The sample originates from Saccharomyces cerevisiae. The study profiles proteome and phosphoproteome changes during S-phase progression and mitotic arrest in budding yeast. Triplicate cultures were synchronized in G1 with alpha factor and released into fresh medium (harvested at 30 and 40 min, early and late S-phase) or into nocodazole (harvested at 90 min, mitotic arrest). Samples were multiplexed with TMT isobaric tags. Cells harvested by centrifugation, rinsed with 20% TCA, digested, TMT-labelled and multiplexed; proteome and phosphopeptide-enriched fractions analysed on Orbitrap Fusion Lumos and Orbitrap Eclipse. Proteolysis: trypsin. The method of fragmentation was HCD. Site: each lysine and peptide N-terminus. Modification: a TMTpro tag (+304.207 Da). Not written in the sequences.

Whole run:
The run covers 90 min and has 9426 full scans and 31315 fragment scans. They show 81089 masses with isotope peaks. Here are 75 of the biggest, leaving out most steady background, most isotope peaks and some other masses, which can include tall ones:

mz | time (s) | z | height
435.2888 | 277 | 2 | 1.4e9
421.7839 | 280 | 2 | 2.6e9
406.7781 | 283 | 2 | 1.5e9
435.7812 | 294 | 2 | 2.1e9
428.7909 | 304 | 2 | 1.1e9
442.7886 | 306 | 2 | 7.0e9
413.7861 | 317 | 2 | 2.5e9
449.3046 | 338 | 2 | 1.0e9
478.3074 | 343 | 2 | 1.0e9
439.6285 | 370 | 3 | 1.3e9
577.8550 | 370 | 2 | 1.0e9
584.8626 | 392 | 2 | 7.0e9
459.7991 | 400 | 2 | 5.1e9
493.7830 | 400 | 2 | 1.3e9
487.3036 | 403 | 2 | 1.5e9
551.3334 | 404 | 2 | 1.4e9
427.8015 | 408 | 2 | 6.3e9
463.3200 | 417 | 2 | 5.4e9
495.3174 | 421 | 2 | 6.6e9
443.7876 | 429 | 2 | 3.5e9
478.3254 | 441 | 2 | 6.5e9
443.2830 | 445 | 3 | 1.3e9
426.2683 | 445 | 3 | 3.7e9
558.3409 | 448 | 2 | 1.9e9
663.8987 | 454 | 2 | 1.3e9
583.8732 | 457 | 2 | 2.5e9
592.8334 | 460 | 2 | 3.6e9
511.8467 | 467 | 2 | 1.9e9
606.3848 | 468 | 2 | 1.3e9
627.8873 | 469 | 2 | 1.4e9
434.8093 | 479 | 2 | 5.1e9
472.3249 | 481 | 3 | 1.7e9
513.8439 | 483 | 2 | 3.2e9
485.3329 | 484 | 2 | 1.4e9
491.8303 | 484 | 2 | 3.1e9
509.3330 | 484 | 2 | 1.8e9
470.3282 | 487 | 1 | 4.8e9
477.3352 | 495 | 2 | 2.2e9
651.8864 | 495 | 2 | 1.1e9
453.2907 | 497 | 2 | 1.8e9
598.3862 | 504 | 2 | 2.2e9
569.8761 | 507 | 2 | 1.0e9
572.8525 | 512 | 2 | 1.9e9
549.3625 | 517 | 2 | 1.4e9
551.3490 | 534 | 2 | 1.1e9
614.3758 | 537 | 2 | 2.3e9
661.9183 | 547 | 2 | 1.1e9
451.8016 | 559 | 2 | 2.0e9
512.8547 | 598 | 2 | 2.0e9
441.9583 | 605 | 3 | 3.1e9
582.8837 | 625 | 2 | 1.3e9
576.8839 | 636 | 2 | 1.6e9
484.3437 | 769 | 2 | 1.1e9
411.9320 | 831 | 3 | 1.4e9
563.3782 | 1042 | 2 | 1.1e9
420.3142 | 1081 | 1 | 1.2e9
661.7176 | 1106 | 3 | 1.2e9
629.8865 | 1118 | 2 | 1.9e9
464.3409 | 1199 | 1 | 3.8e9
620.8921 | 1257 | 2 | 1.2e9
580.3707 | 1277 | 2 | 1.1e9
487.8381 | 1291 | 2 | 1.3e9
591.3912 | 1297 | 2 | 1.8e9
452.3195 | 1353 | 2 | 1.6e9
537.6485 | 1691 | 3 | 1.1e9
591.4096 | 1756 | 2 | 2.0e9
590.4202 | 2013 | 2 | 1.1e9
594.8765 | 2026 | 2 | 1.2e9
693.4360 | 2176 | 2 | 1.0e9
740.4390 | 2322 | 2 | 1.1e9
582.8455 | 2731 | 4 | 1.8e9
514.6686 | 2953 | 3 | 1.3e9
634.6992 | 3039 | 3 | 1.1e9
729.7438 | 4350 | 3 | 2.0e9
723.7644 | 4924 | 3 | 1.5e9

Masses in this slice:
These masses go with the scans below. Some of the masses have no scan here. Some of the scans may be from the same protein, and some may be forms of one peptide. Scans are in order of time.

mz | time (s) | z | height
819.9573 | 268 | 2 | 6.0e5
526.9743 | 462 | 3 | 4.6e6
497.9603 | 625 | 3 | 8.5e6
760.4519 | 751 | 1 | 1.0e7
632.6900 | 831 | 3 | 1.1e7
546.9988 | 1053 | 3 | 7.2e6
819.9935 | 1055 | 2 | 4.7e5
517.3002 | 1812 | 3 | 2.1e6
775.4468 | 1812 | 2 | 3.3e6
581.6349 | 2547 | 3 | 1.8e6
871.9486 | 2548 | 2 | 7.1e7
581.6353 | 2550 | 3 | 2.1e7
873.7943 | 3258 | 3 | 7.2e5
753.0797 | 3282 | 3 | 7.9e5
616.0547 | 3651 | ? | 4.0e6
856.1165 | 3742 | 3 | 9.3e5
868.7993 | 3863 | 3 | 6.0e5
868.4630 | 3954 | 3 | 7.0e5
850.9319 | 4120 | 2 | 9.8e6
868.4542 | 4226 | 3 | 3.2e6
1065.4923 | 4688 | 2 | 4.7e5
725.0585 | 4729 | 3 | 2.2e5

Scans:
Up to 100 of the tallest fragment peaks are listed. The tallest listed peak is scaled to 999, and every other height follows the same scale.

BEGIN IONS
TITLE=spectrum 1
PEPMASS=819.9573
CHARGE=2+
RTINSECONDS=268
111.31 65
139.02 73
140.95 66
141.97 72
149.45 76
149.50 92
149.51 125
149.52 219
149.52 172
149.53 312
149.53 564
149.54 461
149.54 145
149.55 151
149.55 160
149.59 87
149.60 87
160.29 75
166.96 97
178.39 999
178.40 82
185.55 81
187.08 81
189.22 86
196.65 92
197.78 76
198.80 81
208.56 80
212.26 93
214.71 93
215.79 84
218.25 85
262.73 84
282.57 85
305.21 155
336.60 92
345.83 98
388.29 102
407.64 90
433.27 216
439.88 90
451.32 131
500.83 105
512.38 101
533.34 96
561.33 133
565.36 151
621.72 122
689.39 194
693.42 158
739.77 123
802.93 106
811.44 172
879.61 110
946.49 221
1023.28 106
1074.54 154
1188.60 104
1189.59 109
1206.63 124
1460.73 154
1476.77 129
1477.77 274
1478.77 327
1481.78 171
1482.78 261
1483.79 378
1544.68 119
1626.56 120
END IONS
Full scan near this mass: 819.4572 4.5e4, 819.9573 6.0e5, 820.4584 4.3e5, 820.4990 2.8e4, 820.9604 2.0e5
Ions assigned:
y1: 451.32
y2: 565.36
y3: 693.42
y7: 1206.63
b1: 433.27
b2: 561.33
b3: 689.39
b5: 946.49
b6: 1074.54
b7: 1188.60
a2: 533.34
prec-NH3++: 811.44
cleaved tag: 305.21
Leading candidate: QQQEQQNK
Confidence: secure, 98%
Other contenders: nothing close

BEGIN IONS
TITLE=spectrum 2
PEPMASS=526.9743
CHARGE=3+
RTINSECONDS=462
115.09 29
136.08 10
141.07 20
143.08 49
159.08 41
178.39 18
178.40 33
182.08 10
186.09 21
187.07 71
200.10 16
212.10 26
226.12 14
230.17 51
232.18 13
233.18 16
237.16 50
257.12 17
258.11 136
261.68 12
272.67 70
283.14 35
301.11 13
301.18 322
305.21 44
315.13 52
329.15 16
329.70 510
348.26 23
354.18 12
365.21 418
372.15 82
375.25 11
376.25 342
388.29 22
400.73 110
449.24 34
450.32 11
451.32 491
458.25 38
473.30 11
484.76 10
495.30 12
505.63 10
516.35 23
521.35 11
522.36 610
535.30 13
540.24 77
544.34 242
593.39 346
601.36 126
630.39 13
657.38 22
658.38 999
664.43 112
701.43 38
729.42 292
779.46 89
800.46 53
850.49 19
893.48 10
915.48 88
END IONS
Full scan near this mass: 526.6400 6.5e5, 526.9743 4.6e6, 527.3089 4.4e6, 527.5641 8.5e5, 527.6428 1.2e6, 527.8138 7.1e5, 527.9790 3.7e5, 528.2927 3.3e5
Ions assigned:
y1: 451.32
y2: 522.36
y2++: 261.68
y3: 593.39
y4: 664.43
y5: 779.46
y6: 850.49
b1: 376.25
b2: 473.30
b3: 544.34
b4: 601.36
b5: 658.38
b6: 729.42
b7: 800.46
b8: 915.48
a1: 348.26
a3: 516.35
a5: 630.39
a6: 701.43
AA-CO internal: 115.09
AA internal: 143.08
AD-CO internal: 159.08
AGG internal: 186.09
AD internal: 187.07
GAA internal: 200.10
PAG internal: 226.12
AGGA internal: 257.12
AAD internal: 258.11
PAGG internal: 283.14
GAAD internal: 315.13
AADA internal: 329.15
PAGGA internal: 354.18
cleaved tag: 305.21
Leading candidate: APAGGAADAAAK
Confidence: secure, 99%
Other contenders: nothing close

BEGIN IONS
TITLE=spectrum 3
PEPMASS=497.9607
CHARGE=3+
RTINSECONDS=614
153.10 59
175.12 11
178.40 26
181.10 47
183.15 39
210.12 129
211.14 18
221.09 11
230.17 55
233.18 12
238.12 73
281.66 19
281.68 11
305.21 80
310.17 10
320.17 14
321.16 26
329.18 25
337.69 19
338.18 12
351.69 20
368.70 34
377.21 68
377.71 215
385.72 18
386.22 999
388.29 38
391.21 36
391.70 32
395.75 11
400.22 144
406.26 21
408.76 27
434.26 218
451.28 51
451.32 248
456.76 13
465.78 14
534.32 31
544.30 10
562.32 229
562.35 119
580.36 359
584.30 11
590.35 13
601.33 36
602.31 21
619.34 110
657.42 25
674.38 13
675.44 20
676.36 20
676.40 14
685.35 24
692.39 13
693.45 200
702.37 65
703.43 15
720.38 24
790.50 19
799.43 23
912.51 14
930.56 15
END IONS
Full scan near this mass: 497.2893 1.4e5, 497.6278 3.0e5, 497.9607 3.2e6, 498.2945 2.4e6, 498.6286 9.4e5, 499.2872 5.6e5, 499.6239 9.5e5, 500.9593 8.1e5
Ions assigned:
y1: 451.32
y2: 580.36
y3: 693.45
y4: 790.50
y4++: 395.75
y6: 930.56
y6++: 465.78
b1: 434.26
b2: 562.32
b3: 619.34
b4: 702.37
b5: 799.43
b6: 912.51
y2-H2O: 562.35
y2-H2O++: 281.68
y3-H2O: 675.44
b2-H2O: 544.30
b3-H2O: 601.33
b3-NH3: 602.31
b4-NH3: 685.35
a1: 406.26
a2: 534.32
a4: 674.38
T[Dehydrated]P-CO internal: 153.10
T[Dehydrated]P internal: 181.10
PL-CO internal: 183.15
PL internal: 211.14
GT[Dehydrated]P internal: 238.12
cleaved tag: 305.21
Leading candidate: EQGT[Dehydrated]PLEK
Confidence: probable, 90%
Other contenders: nothing close

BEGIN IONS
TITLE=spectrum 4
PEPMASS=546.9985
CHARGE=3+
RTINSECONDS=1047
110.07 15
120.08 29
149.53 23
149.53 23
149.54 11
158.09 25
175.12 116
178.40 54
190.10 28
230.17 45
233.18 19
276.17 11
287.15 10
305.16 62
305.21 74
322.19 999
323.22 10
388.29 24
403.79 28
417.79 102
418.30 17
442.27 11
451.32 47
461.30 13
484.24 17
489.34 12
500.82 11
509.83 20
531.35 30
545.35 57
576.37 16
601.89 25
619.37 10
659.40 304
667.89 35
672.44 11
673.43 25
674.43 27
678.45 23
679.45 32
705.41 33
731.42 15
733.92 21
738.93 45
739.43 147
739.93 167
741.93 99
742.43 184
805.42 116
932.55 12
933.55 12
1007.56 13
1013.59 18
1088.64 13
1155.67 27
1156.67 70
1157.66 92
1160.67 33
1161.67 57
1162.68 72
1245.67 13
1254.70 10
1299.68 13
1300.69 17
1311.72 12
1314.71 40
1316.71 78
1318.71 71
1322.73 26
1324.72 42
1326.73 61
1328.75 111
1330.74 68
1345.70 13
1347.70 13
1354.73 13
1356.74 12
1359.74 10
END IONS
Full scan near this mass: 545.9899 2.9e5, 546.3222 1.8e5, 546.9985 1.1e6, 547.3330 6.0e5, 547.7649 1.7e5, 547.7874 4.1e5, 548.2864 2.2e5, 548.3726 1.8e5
Ions assigned:
y1: 175.12
y2: 322.19
y7: 805.42
b2++: 417.79
b4++: 509.83
b5++: 545.35
b6++: 601.89
b7++: 659.40
y1-NH3: 158.09
y2-NH3: 305.16
b4-H2O++: 500.82
PSAID internal: 484.24
F immonium: 120.08
cleaved tag: 305.21
Leading candidate: PKPSAIDFR
Confidence: secure, 99%
Other contenders: nothing close

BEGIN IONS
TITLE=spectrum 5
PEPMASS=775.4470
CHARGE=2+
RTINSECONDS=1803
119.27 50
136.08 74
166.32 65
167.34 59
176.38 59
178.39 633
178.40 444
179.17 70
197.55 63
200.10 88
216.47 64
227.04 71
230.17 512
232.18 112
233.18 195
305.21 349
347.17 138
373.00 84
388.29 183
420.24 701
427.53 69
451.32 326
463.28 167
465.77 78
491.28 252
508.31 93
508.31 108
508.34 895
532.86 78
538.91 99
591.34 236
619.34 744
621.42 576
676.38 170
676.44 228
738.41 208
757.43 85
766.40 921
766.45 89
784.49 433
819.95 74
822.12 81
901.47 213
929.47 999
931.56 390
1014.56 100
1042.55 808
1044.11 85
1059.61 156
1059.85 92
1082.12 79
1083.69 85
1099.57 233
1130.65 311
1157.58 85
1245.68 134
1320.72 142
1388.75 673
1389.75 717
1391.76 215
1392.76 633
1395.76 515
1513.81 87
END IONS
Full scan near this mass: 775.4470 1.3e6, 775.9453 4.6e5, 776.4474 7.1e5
Ions assigned:
y1: 451.32
y2: 508.34
y3: 621.42
y4: 784.49
y5: 931.56
y6: 1059.61
y7: 1130.65
b1: 420.24
b2: 491.28
b3: 619.34
b4: 766.40
b5: 929.47
b6: 1042.55
b7: 1099.57
a2: 463.28
a3: 591.34
a4: 738.41
a5: 901.47
a6: 1014.56
AQ internal: 200.10
AQF internal: 347.17
Y immonium: 136.08
cleaved tag: 305.21
Leading candidate: DAQFYLGK
Confidence: secure, 99%
Other contenders: nothing close

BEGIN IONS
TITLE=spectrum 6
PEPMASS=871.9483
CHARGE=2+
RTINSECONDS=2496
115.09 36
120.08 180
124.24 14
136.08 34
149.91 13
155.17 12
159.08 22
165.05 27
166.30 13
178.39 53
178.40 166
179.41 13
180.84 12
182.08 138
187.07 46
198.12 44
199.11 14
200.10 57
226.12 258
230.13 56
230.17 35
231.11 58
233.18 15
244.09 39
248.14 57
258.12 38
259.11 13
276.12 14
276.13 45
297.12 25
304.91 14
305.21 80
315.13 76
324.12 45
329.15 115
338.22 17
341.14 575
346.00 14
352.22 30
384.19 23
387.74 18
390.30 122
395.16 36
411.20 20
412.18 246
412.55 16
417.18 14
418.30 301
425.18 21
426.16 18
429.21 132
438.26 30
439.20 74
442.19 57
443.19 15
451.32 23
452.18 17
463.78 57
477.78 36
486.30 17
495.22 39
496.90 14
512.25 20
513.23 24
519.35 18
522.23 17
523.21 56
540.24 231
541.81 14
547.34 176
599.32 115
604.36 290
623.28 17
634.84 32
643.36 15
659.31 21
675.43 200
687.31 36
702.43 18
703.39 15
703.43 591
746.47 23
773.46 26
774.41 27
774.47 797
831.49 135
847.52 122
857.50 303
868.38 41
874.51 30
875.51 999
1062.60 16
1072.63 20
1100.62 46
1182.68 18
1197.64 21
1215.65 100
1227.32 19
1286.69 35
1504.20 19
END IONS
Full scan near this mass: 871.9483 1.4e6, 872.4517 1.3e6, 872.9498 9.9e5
Ions assigned:
y1: 182.08
y2: 329.15
y7: 868.38
b1: 418.30
b2: 547.34
b3: 604.36
b4: 703.43
b5: 774.47
b6: 875.51
b8: 1100.62
b9: 1215.65
b10: 1286.69
y3-H2O: 439.20
b6-H2O: 857.50
b9-H2O: 1197.64
a1: 390.30
a2: 519.35
a4: 675.43
a5: 746.47
a6: 847.52
a8: 1072.63
EG-CO internal: 159.08
EG internal: 187.07
PQ-CO internal: 198.12
TP internal: 199.11
AQ internal: 200.10
PQ internal: 226.12
QD internal: 244.09
QF-CO internal: 248.14
QF internal: 276.13
QDA internal: 315.13
PQD internal: 341.14
PQDA internal: 412.18
TPQD internal: 442.19
QDAQ internal: 443.19
PQDAQ internal: 540.24
PQDAQF internal: 687.31
F immonium: 120.08
Y immonium: 136.08
cleaved tag: 305.21
Leading candidate: IEGVATPQDAQFY
Confidence: secure, 99%
Other contenders: nothing close

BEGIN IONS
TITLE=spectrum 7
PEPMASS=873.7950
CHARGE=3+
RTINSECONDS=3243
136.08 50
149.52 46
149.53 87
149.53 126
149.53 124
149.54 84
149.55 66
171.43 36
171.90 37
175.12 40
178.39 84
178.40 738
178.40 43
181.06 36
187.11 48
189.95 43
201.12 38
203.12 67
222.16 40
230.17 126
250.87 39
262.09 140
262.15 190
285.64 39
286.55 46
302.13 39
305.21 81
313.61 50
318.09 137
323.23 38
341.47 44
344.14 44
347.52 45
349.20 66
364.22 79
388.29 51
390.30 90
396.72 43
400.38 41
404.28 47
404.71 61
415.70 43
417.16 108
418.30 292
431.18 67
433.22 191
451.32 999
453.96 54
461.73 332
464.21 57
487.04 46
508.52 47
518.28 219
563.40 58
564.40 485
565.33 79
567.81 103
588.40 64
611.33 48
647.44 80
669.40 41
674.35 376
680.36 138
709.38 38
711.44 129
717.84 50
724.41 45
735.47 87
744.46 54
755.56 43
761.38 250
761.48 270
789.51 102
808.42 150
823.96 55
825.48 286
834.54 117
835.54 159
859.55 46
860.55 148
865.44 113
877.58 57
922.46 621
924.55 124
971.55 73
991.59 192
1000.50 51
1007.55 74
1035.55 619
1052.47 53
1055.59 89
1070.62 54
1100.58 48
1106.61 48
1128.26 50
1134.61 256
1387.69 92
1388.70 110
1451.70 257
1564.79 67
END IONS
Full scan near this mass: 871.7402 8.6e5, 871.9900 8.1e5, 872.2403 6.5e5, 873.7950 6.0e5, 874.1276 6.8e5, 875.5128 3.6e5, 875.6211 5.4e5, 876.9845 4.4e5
Ions assigned:
y1: 451.32
y2: 564.40
y3: 711.44
y4: 825.48
y5: 924.55
y6: 1055.59
b1: 418.30
b2: 565.33
b3: 680.36
b4: 808.42
b5: 865.44
b6: 922.46
b7: 1035.55
b8: 1134.61
b11: 1451.70
b12: 1564.79
y3-CH4SO: 647.44
y4-CH4SO: 761.48
y5-CH4SO: 860.55
y6-CH4SO: 991.59
b7-CH4SO: 971.55
b8-CH4SO: 1070.62
b11-CH4SO: 1387.69
a1: 390.30
a7: 1007.55
a8: 1106.61
VSD internal: 302.13
SDD internal: 318.09
DDI internal: 344.14
VSDD internal: 417.16
SDDI internal: 431.18
cleaved tag: 305.21
b11-CH4SO isotope: 1388.70
Leading candidate: IM[Oxidation]DQGGLVSDDIMVNM[Oxidation]IK
Confidence: secure, 99%
Other contenders: nothing close

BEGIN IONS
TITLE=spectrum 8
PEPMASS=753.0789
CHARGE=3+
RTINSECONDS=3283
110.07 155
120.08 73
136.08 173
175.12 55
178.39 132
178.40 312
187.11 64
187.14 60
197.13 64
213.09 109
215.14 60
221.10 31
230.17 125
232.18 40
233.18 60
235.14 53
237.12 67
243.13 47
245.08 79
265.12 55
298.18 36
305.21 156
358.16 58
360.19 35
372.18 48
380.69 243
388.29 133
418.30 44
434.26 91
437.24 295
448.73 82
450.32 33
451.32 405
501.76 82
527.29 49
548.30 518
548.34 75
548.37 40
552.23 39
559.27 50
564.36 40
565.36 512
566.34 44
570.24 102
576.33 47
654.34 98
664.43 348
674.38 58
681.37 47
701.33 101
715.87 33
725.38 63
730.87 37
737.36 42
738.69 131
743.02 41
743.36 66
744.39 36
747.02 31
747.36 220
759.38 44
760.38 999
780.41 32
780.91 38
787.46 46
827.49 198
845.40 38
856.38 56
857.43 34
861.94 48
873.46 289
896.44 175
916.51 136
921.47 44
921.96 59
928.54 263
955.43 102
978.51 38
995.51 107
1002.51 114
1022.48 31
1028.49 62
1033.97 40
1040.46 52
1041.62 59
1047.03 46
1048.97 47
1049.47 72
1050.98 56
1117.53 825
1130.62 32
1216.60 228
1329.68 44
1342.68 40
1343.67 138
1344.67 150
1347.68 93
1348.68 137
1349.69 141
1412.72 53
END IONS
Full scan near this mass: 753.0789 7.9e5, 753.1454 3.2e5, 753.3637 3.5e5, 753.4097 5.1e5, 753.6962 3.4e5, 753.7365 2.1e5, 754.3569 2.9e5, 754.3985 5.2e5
Ions assigned:
y1: 451.32
y2: 565.36
y3: 664.43
y4: 827.49
y5: 928.54
y6: 1041.62
b1: 434.26
b2: 548.30
b4: 760.38
b5: 873.46
b6: 1002.51
b7: 1117.53
b8: 1216.60
b9: 1329.68
y2-NH3: 548.34
b4-NH3: 743.36
b10-H2O: 1412.72
IT-CO internal: 187.14
IT-H2O internal: 197.13
PD internal: 213.09
IT internal: 215.14
TY-CO internal: 237.12
IE internal: 243.13
ED internal: 245.08
TY internal: 265.12
DIE internal: 358.16
PDIED internal: 570.24
Y immonium: 136.08
cleaved tag: 305.21
Leading candidate: ENPDIEDVITYVNK
Confidence: secure, 99%
Other contenders: nothing close

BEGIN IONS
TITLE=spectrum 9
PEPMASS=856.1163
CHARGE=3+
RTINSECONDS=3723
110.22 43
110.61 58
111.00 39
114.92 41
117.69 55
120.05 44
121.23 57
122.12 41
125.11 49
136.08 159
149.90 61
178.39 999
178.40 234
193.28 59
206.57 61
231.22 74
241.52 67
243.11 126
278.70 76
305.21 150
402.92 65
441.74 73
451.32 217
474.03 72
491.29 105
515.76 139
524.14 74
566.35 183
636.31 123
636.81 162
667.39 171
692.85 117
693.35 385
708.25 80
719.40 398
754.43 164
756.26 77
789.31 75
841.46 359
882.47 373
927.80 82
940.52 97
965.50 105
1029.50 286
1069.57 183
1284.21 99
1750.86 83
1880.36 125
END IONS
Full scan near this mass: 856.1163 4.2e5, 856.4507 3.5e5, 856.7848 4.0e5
Ions assigned:
y1: 451.32
y2: 566.35
y3: 667.39
y4: 754.43
y5: 841.46
y6: 940.52
y7: 1069.57
b1: 491.29
b3: 719.40
b4: 882.47
b5: 1029.50
b5-CH4SO: 965.50
Y immonium: 136.08
cleaved tag: 305.21
Leading candidate: WIDYM[Oxidation]QNLLEVSSTDK
Confidence: secure, 99%
Other contenders: nothing close

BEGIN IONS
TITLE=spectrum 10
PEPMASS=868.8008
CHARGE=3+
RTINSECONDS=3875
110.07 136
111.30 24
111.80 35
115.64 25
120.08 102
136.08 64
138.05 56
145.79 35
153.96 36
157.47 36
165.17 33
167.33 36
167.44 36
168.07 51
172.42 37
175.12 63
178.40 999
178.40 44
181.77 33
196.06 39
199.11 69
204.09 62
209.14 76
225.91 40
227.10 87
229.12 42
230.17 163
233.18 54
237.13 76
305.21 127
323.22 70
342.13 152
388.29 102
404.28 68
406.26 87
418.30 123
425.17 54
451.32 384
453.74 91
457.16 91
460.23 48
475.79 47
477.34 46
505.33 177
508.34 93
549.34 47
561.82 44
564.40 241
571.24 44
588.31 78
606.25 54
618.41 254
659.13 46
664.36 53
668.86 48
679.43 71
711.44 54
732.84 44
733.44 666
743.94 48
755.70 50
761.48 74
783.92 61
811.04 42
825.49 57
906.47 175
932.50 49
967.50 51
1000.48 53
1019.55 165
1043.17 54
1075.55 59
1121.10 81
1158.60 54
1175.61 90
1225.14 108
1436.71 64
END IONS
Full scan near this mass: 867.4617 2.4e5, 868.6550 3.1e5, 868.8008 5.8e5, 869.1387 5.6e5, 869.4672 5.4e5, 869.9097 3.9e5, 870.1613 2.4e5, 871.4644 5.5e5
Ions assigned:
y1: 451.32
y2: 564.40
y3: 711.44
y4: 825.49
b1: 418.30
b2: 549.34
b3: 664.36
b6: 906.47
b7: 1019.55
y4-CH4SO: 761.48
cleaved tag: 305.21
Leading candidate: IMDQGGLVSDDIMVNM[Oxidation]IK with an M+1 precursor
Confidence: secure, 98%
Other contenders: nothing close

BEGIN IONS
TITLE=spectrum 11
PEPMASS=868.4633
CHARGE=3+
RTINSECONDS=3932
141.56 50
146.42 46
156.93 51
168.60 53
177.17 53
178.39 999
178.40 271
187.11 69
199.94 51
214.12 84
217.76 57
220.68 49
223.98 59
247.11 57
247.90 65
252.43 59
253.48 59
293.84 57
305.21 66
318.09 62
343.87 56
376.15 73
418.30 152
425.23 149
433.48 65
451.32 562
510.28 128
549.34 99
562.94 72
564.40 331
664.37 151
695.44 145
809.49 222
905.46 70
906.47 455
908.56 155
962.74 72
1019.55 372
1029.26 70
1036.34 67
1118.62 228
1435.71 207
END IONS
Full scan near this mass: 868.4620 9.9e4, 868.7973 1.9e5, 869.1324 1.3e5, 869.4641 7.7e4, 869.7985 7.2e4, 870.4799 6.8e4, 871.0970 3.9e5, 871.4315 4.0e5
Relative to scan 7, this peptide measures about 16.00 Da lighter. Recurring here: scan 7's b1, y1 and y2. Shifted by that mass: that scan's b2 to 549.34, b3 to 664.37, b6 to 906.47, b7 to 1019.55, b8 to 1118.62.
Ions assigned:
y1: 451.32
y2: 564.40
y3: 695.44
y4: 809.49
y5: 908.56
b1: 418.30
b2: 549.34
b3: 664.37
b6: 906.47
b7: 1019.55
b8: 1118.62
b11: 1435.71
VS internal: 187.11
VN internal: 214.12
M[Oxidation]V internal: 247.11
SDD internal: 318.09
DIM[Oxidation] internal: 376.15
cleaved tag: 305.21
Leading candidate: IMDQGGLVSDDIM[Oxidation]VNMIK
Confidence: secure, 99%
Other contenders: nothing close

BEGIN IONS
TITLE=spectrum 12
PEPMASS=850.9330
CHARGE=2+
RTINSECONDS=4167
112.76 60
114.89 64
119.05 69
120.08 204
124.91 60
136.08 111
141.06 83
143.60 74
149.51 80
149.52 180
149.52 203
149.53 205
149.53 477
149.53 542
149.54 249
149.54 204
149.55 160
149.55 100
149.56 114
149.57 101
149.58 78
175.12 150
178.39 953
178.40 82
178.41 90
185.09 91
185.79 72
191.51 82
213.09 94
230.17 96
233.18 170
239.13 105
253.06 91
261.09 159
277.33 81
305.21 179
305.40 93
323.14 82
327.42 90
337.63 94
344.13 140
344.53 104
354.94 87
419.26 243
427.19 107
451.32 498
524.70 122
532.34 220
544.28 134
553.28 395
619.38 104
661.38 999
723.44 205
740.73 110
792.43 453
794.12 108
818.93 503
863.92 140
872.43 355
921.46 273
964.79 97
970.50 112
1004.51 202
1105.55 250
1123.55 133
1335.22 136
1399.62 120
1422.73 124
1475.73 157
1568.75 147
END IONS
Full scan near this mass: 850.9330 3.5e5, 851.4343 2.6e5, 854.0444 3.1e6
Ions assigned: no assignments
Leading candidate: unknown

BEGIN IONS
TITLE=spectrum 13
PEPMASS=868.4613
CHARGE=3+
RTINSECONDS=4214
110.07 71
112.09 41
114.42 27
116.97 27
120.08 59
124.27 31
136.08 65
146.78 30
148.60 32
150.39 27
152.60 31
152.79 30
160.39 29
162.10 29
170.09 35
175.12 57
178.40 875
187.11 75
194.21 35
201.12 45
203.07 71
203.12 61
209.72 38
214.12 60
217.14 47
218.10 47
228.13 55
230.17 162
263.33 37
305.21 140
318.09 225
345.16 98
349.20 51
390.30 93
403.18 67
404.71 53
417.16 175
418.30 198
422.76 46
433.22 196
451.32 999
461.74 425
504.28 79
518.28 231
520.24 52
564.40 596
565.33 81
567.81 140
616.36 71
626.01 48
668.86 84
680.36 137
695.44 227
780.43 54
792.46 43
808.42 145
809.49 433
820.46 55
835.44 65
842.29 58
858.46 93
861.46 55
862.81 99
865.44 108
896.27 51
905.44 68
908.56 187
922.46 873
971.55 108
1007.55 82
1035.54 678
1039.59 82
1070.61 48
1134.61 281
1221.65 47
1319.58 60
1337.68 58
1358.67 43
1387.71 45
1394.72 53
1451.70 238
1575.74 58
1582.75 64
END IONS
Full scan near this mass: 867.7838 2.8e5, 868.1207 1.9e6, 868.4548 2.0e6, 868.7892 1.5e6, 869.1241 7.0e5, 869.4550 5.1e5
Same precursor as scan 11, but 5 min later. A modification may sit on another residue here, which would move the fragments between the two sites. The peaks in common include that scan's b1, y1, y2, y3, y4 and y5.
Ions assigned:
y1: 451.32
y2: 564.40
y3: 695.44
y4: 809.49
y5: 908.56
y6: 1039.59
b1: 418.30
b2: 565.33
b3: 680.36
b4: 808.42
b5: 865.44
b6: 922.46
b7: 1035.54
b8: 1134.61
b9: 1221.65
b11: 1451.70
y4-NH3: 792.46
y13-NH3++: 861.46
b3-CH4SO: 616.36
b6-CH4SO: 858.46
b6-NH3: 905.44
b7-CH4SO: 971.55
b8-CH4SO: 1070.61
b11-CH4SO: 1387.71
a1: 390.30
a4: 780.43
a7: 1007.55
VS internal: 187.11
SD internal: 203.07
VN internal: 214.12
GGL internal: 228.13
SDD internal: 318.09
MVN internal: 345.16
VSDD internal: 417.16
cleaved tag: 305.21
Leading candidate: IM[Oxidation]DQGGLVSDDIMVNMIK
Confidence: secure, 99%
Other contenders: nothing close

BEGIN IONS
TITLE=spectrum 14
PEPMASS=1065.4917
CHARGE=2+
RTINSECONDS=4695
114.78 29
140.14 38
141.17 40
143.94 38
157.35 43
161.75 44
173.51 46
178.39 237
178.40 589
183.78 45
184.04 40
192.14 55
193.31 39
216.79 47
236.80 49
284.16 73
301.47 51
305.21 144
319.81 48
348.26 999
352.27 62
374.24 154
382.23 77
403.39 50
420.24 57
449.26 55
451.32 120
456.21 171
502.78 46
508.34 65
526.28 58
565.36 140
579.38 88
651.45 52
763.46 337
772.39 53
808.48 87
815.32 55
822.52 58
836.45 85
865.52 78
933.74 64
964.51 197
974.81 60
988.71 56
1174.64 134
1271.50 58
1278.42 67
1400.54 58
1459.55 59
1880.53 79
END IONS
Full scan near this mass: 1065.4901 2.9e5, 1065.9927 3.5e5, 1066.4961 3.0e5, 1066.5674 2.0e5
Ions assigned: no assignments
Leading candidate: not identified

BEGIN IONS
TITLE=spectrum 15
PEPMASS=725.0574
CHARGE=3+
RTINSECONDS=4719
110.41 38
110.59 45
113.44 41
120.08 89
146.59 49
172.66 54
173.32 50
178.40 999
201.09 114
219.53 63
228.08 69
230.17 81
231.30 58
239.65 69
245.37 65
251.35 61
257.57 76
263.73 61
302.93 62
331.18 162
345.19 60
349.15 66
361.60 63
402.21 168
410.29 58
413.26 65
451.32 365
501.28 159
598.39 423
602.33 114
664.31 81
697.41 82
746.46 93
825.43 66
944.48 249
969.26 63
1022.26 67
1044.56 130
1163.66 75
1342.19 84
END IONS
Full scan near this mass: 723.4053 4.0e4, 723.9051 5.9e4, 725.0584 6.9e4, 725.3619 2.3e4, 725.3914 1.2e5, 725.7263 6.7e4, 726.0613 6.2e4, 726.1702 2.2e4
Ions assigned: no assignments
Leading candidate: not identified

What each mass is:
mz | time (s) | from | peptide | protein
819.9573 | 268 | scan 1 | QQQEQQNK | ARC1
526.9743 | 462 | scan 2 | APAGGAADAAAK | ARC1
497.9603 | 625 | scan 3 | EQGT[Dehydrated]PLEK | ADK1
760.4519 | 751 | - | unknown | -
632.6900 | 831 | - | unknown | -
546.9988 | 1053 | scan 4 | PKPSAIDFR | ARC1
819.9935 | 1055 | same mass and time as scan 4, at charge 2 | PKPSAIDFR | ARC1
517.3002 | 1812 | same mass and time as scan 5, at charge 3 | DAQFYLGK | RPL33A
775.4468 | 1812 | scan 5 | DAQFYLGK | RPL33A
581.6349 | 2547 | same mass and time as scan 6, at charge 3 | IEGVATPQDAQFY | RPL33A
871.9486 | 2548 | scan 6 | IEGVATPQDAQFY | RPL33A
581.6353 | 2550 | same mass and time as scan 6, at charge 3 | IEGVATPQDAQFY | RPL33A
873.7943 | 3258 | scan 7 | IM[Oxidation]DQGGLVSDDIMVNM[Oxidation]IK | ADK1
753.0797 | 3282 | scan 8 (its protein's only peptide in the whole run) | ENPDIEDVITYVNK | SIC1 (rests on one peptide)
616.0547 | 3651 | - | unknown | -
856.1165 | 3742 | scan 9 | WIDYM[Oxidation]QNLLEVSSTDK | ARC1
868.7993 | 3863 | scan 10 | IMDQGGLVSDDIMVNM[Oxidation]IK with an M+1 precursor | ADK1
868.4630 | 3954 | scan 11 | IMDQGGLVSDDIM[Oxidation]VNMIK | ADK1
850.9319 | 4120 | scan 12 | unknown | -
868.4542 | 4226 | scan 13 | IM[Oxidation]DQGGLVSDDIMVNMIK | ADK1
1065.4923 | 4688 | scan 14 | unknown | -
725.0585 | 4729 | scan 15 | unknown | -

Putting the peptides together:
- Scans 1, 2, 4 and 9: 4 peptides of tRNA-aminoacylation cofactor ARC1 (ARC1, P46672). These scans cover residues 101-116, 136-147, 192-199 and 204-212 of its 376 residues.
- Scans 3, 7, 10, 11 and 13: 2 peptides of Adenylate kinase (ADK1, P07170). These scans cover residues 58-75 and 109-116 of its 222 residues.
- Scans 5 and 6: 2 peptides of Large ribosomal subunit protein eL33A (RPL33A, P05744). These scans cover residues 32-47 of its 107 residues.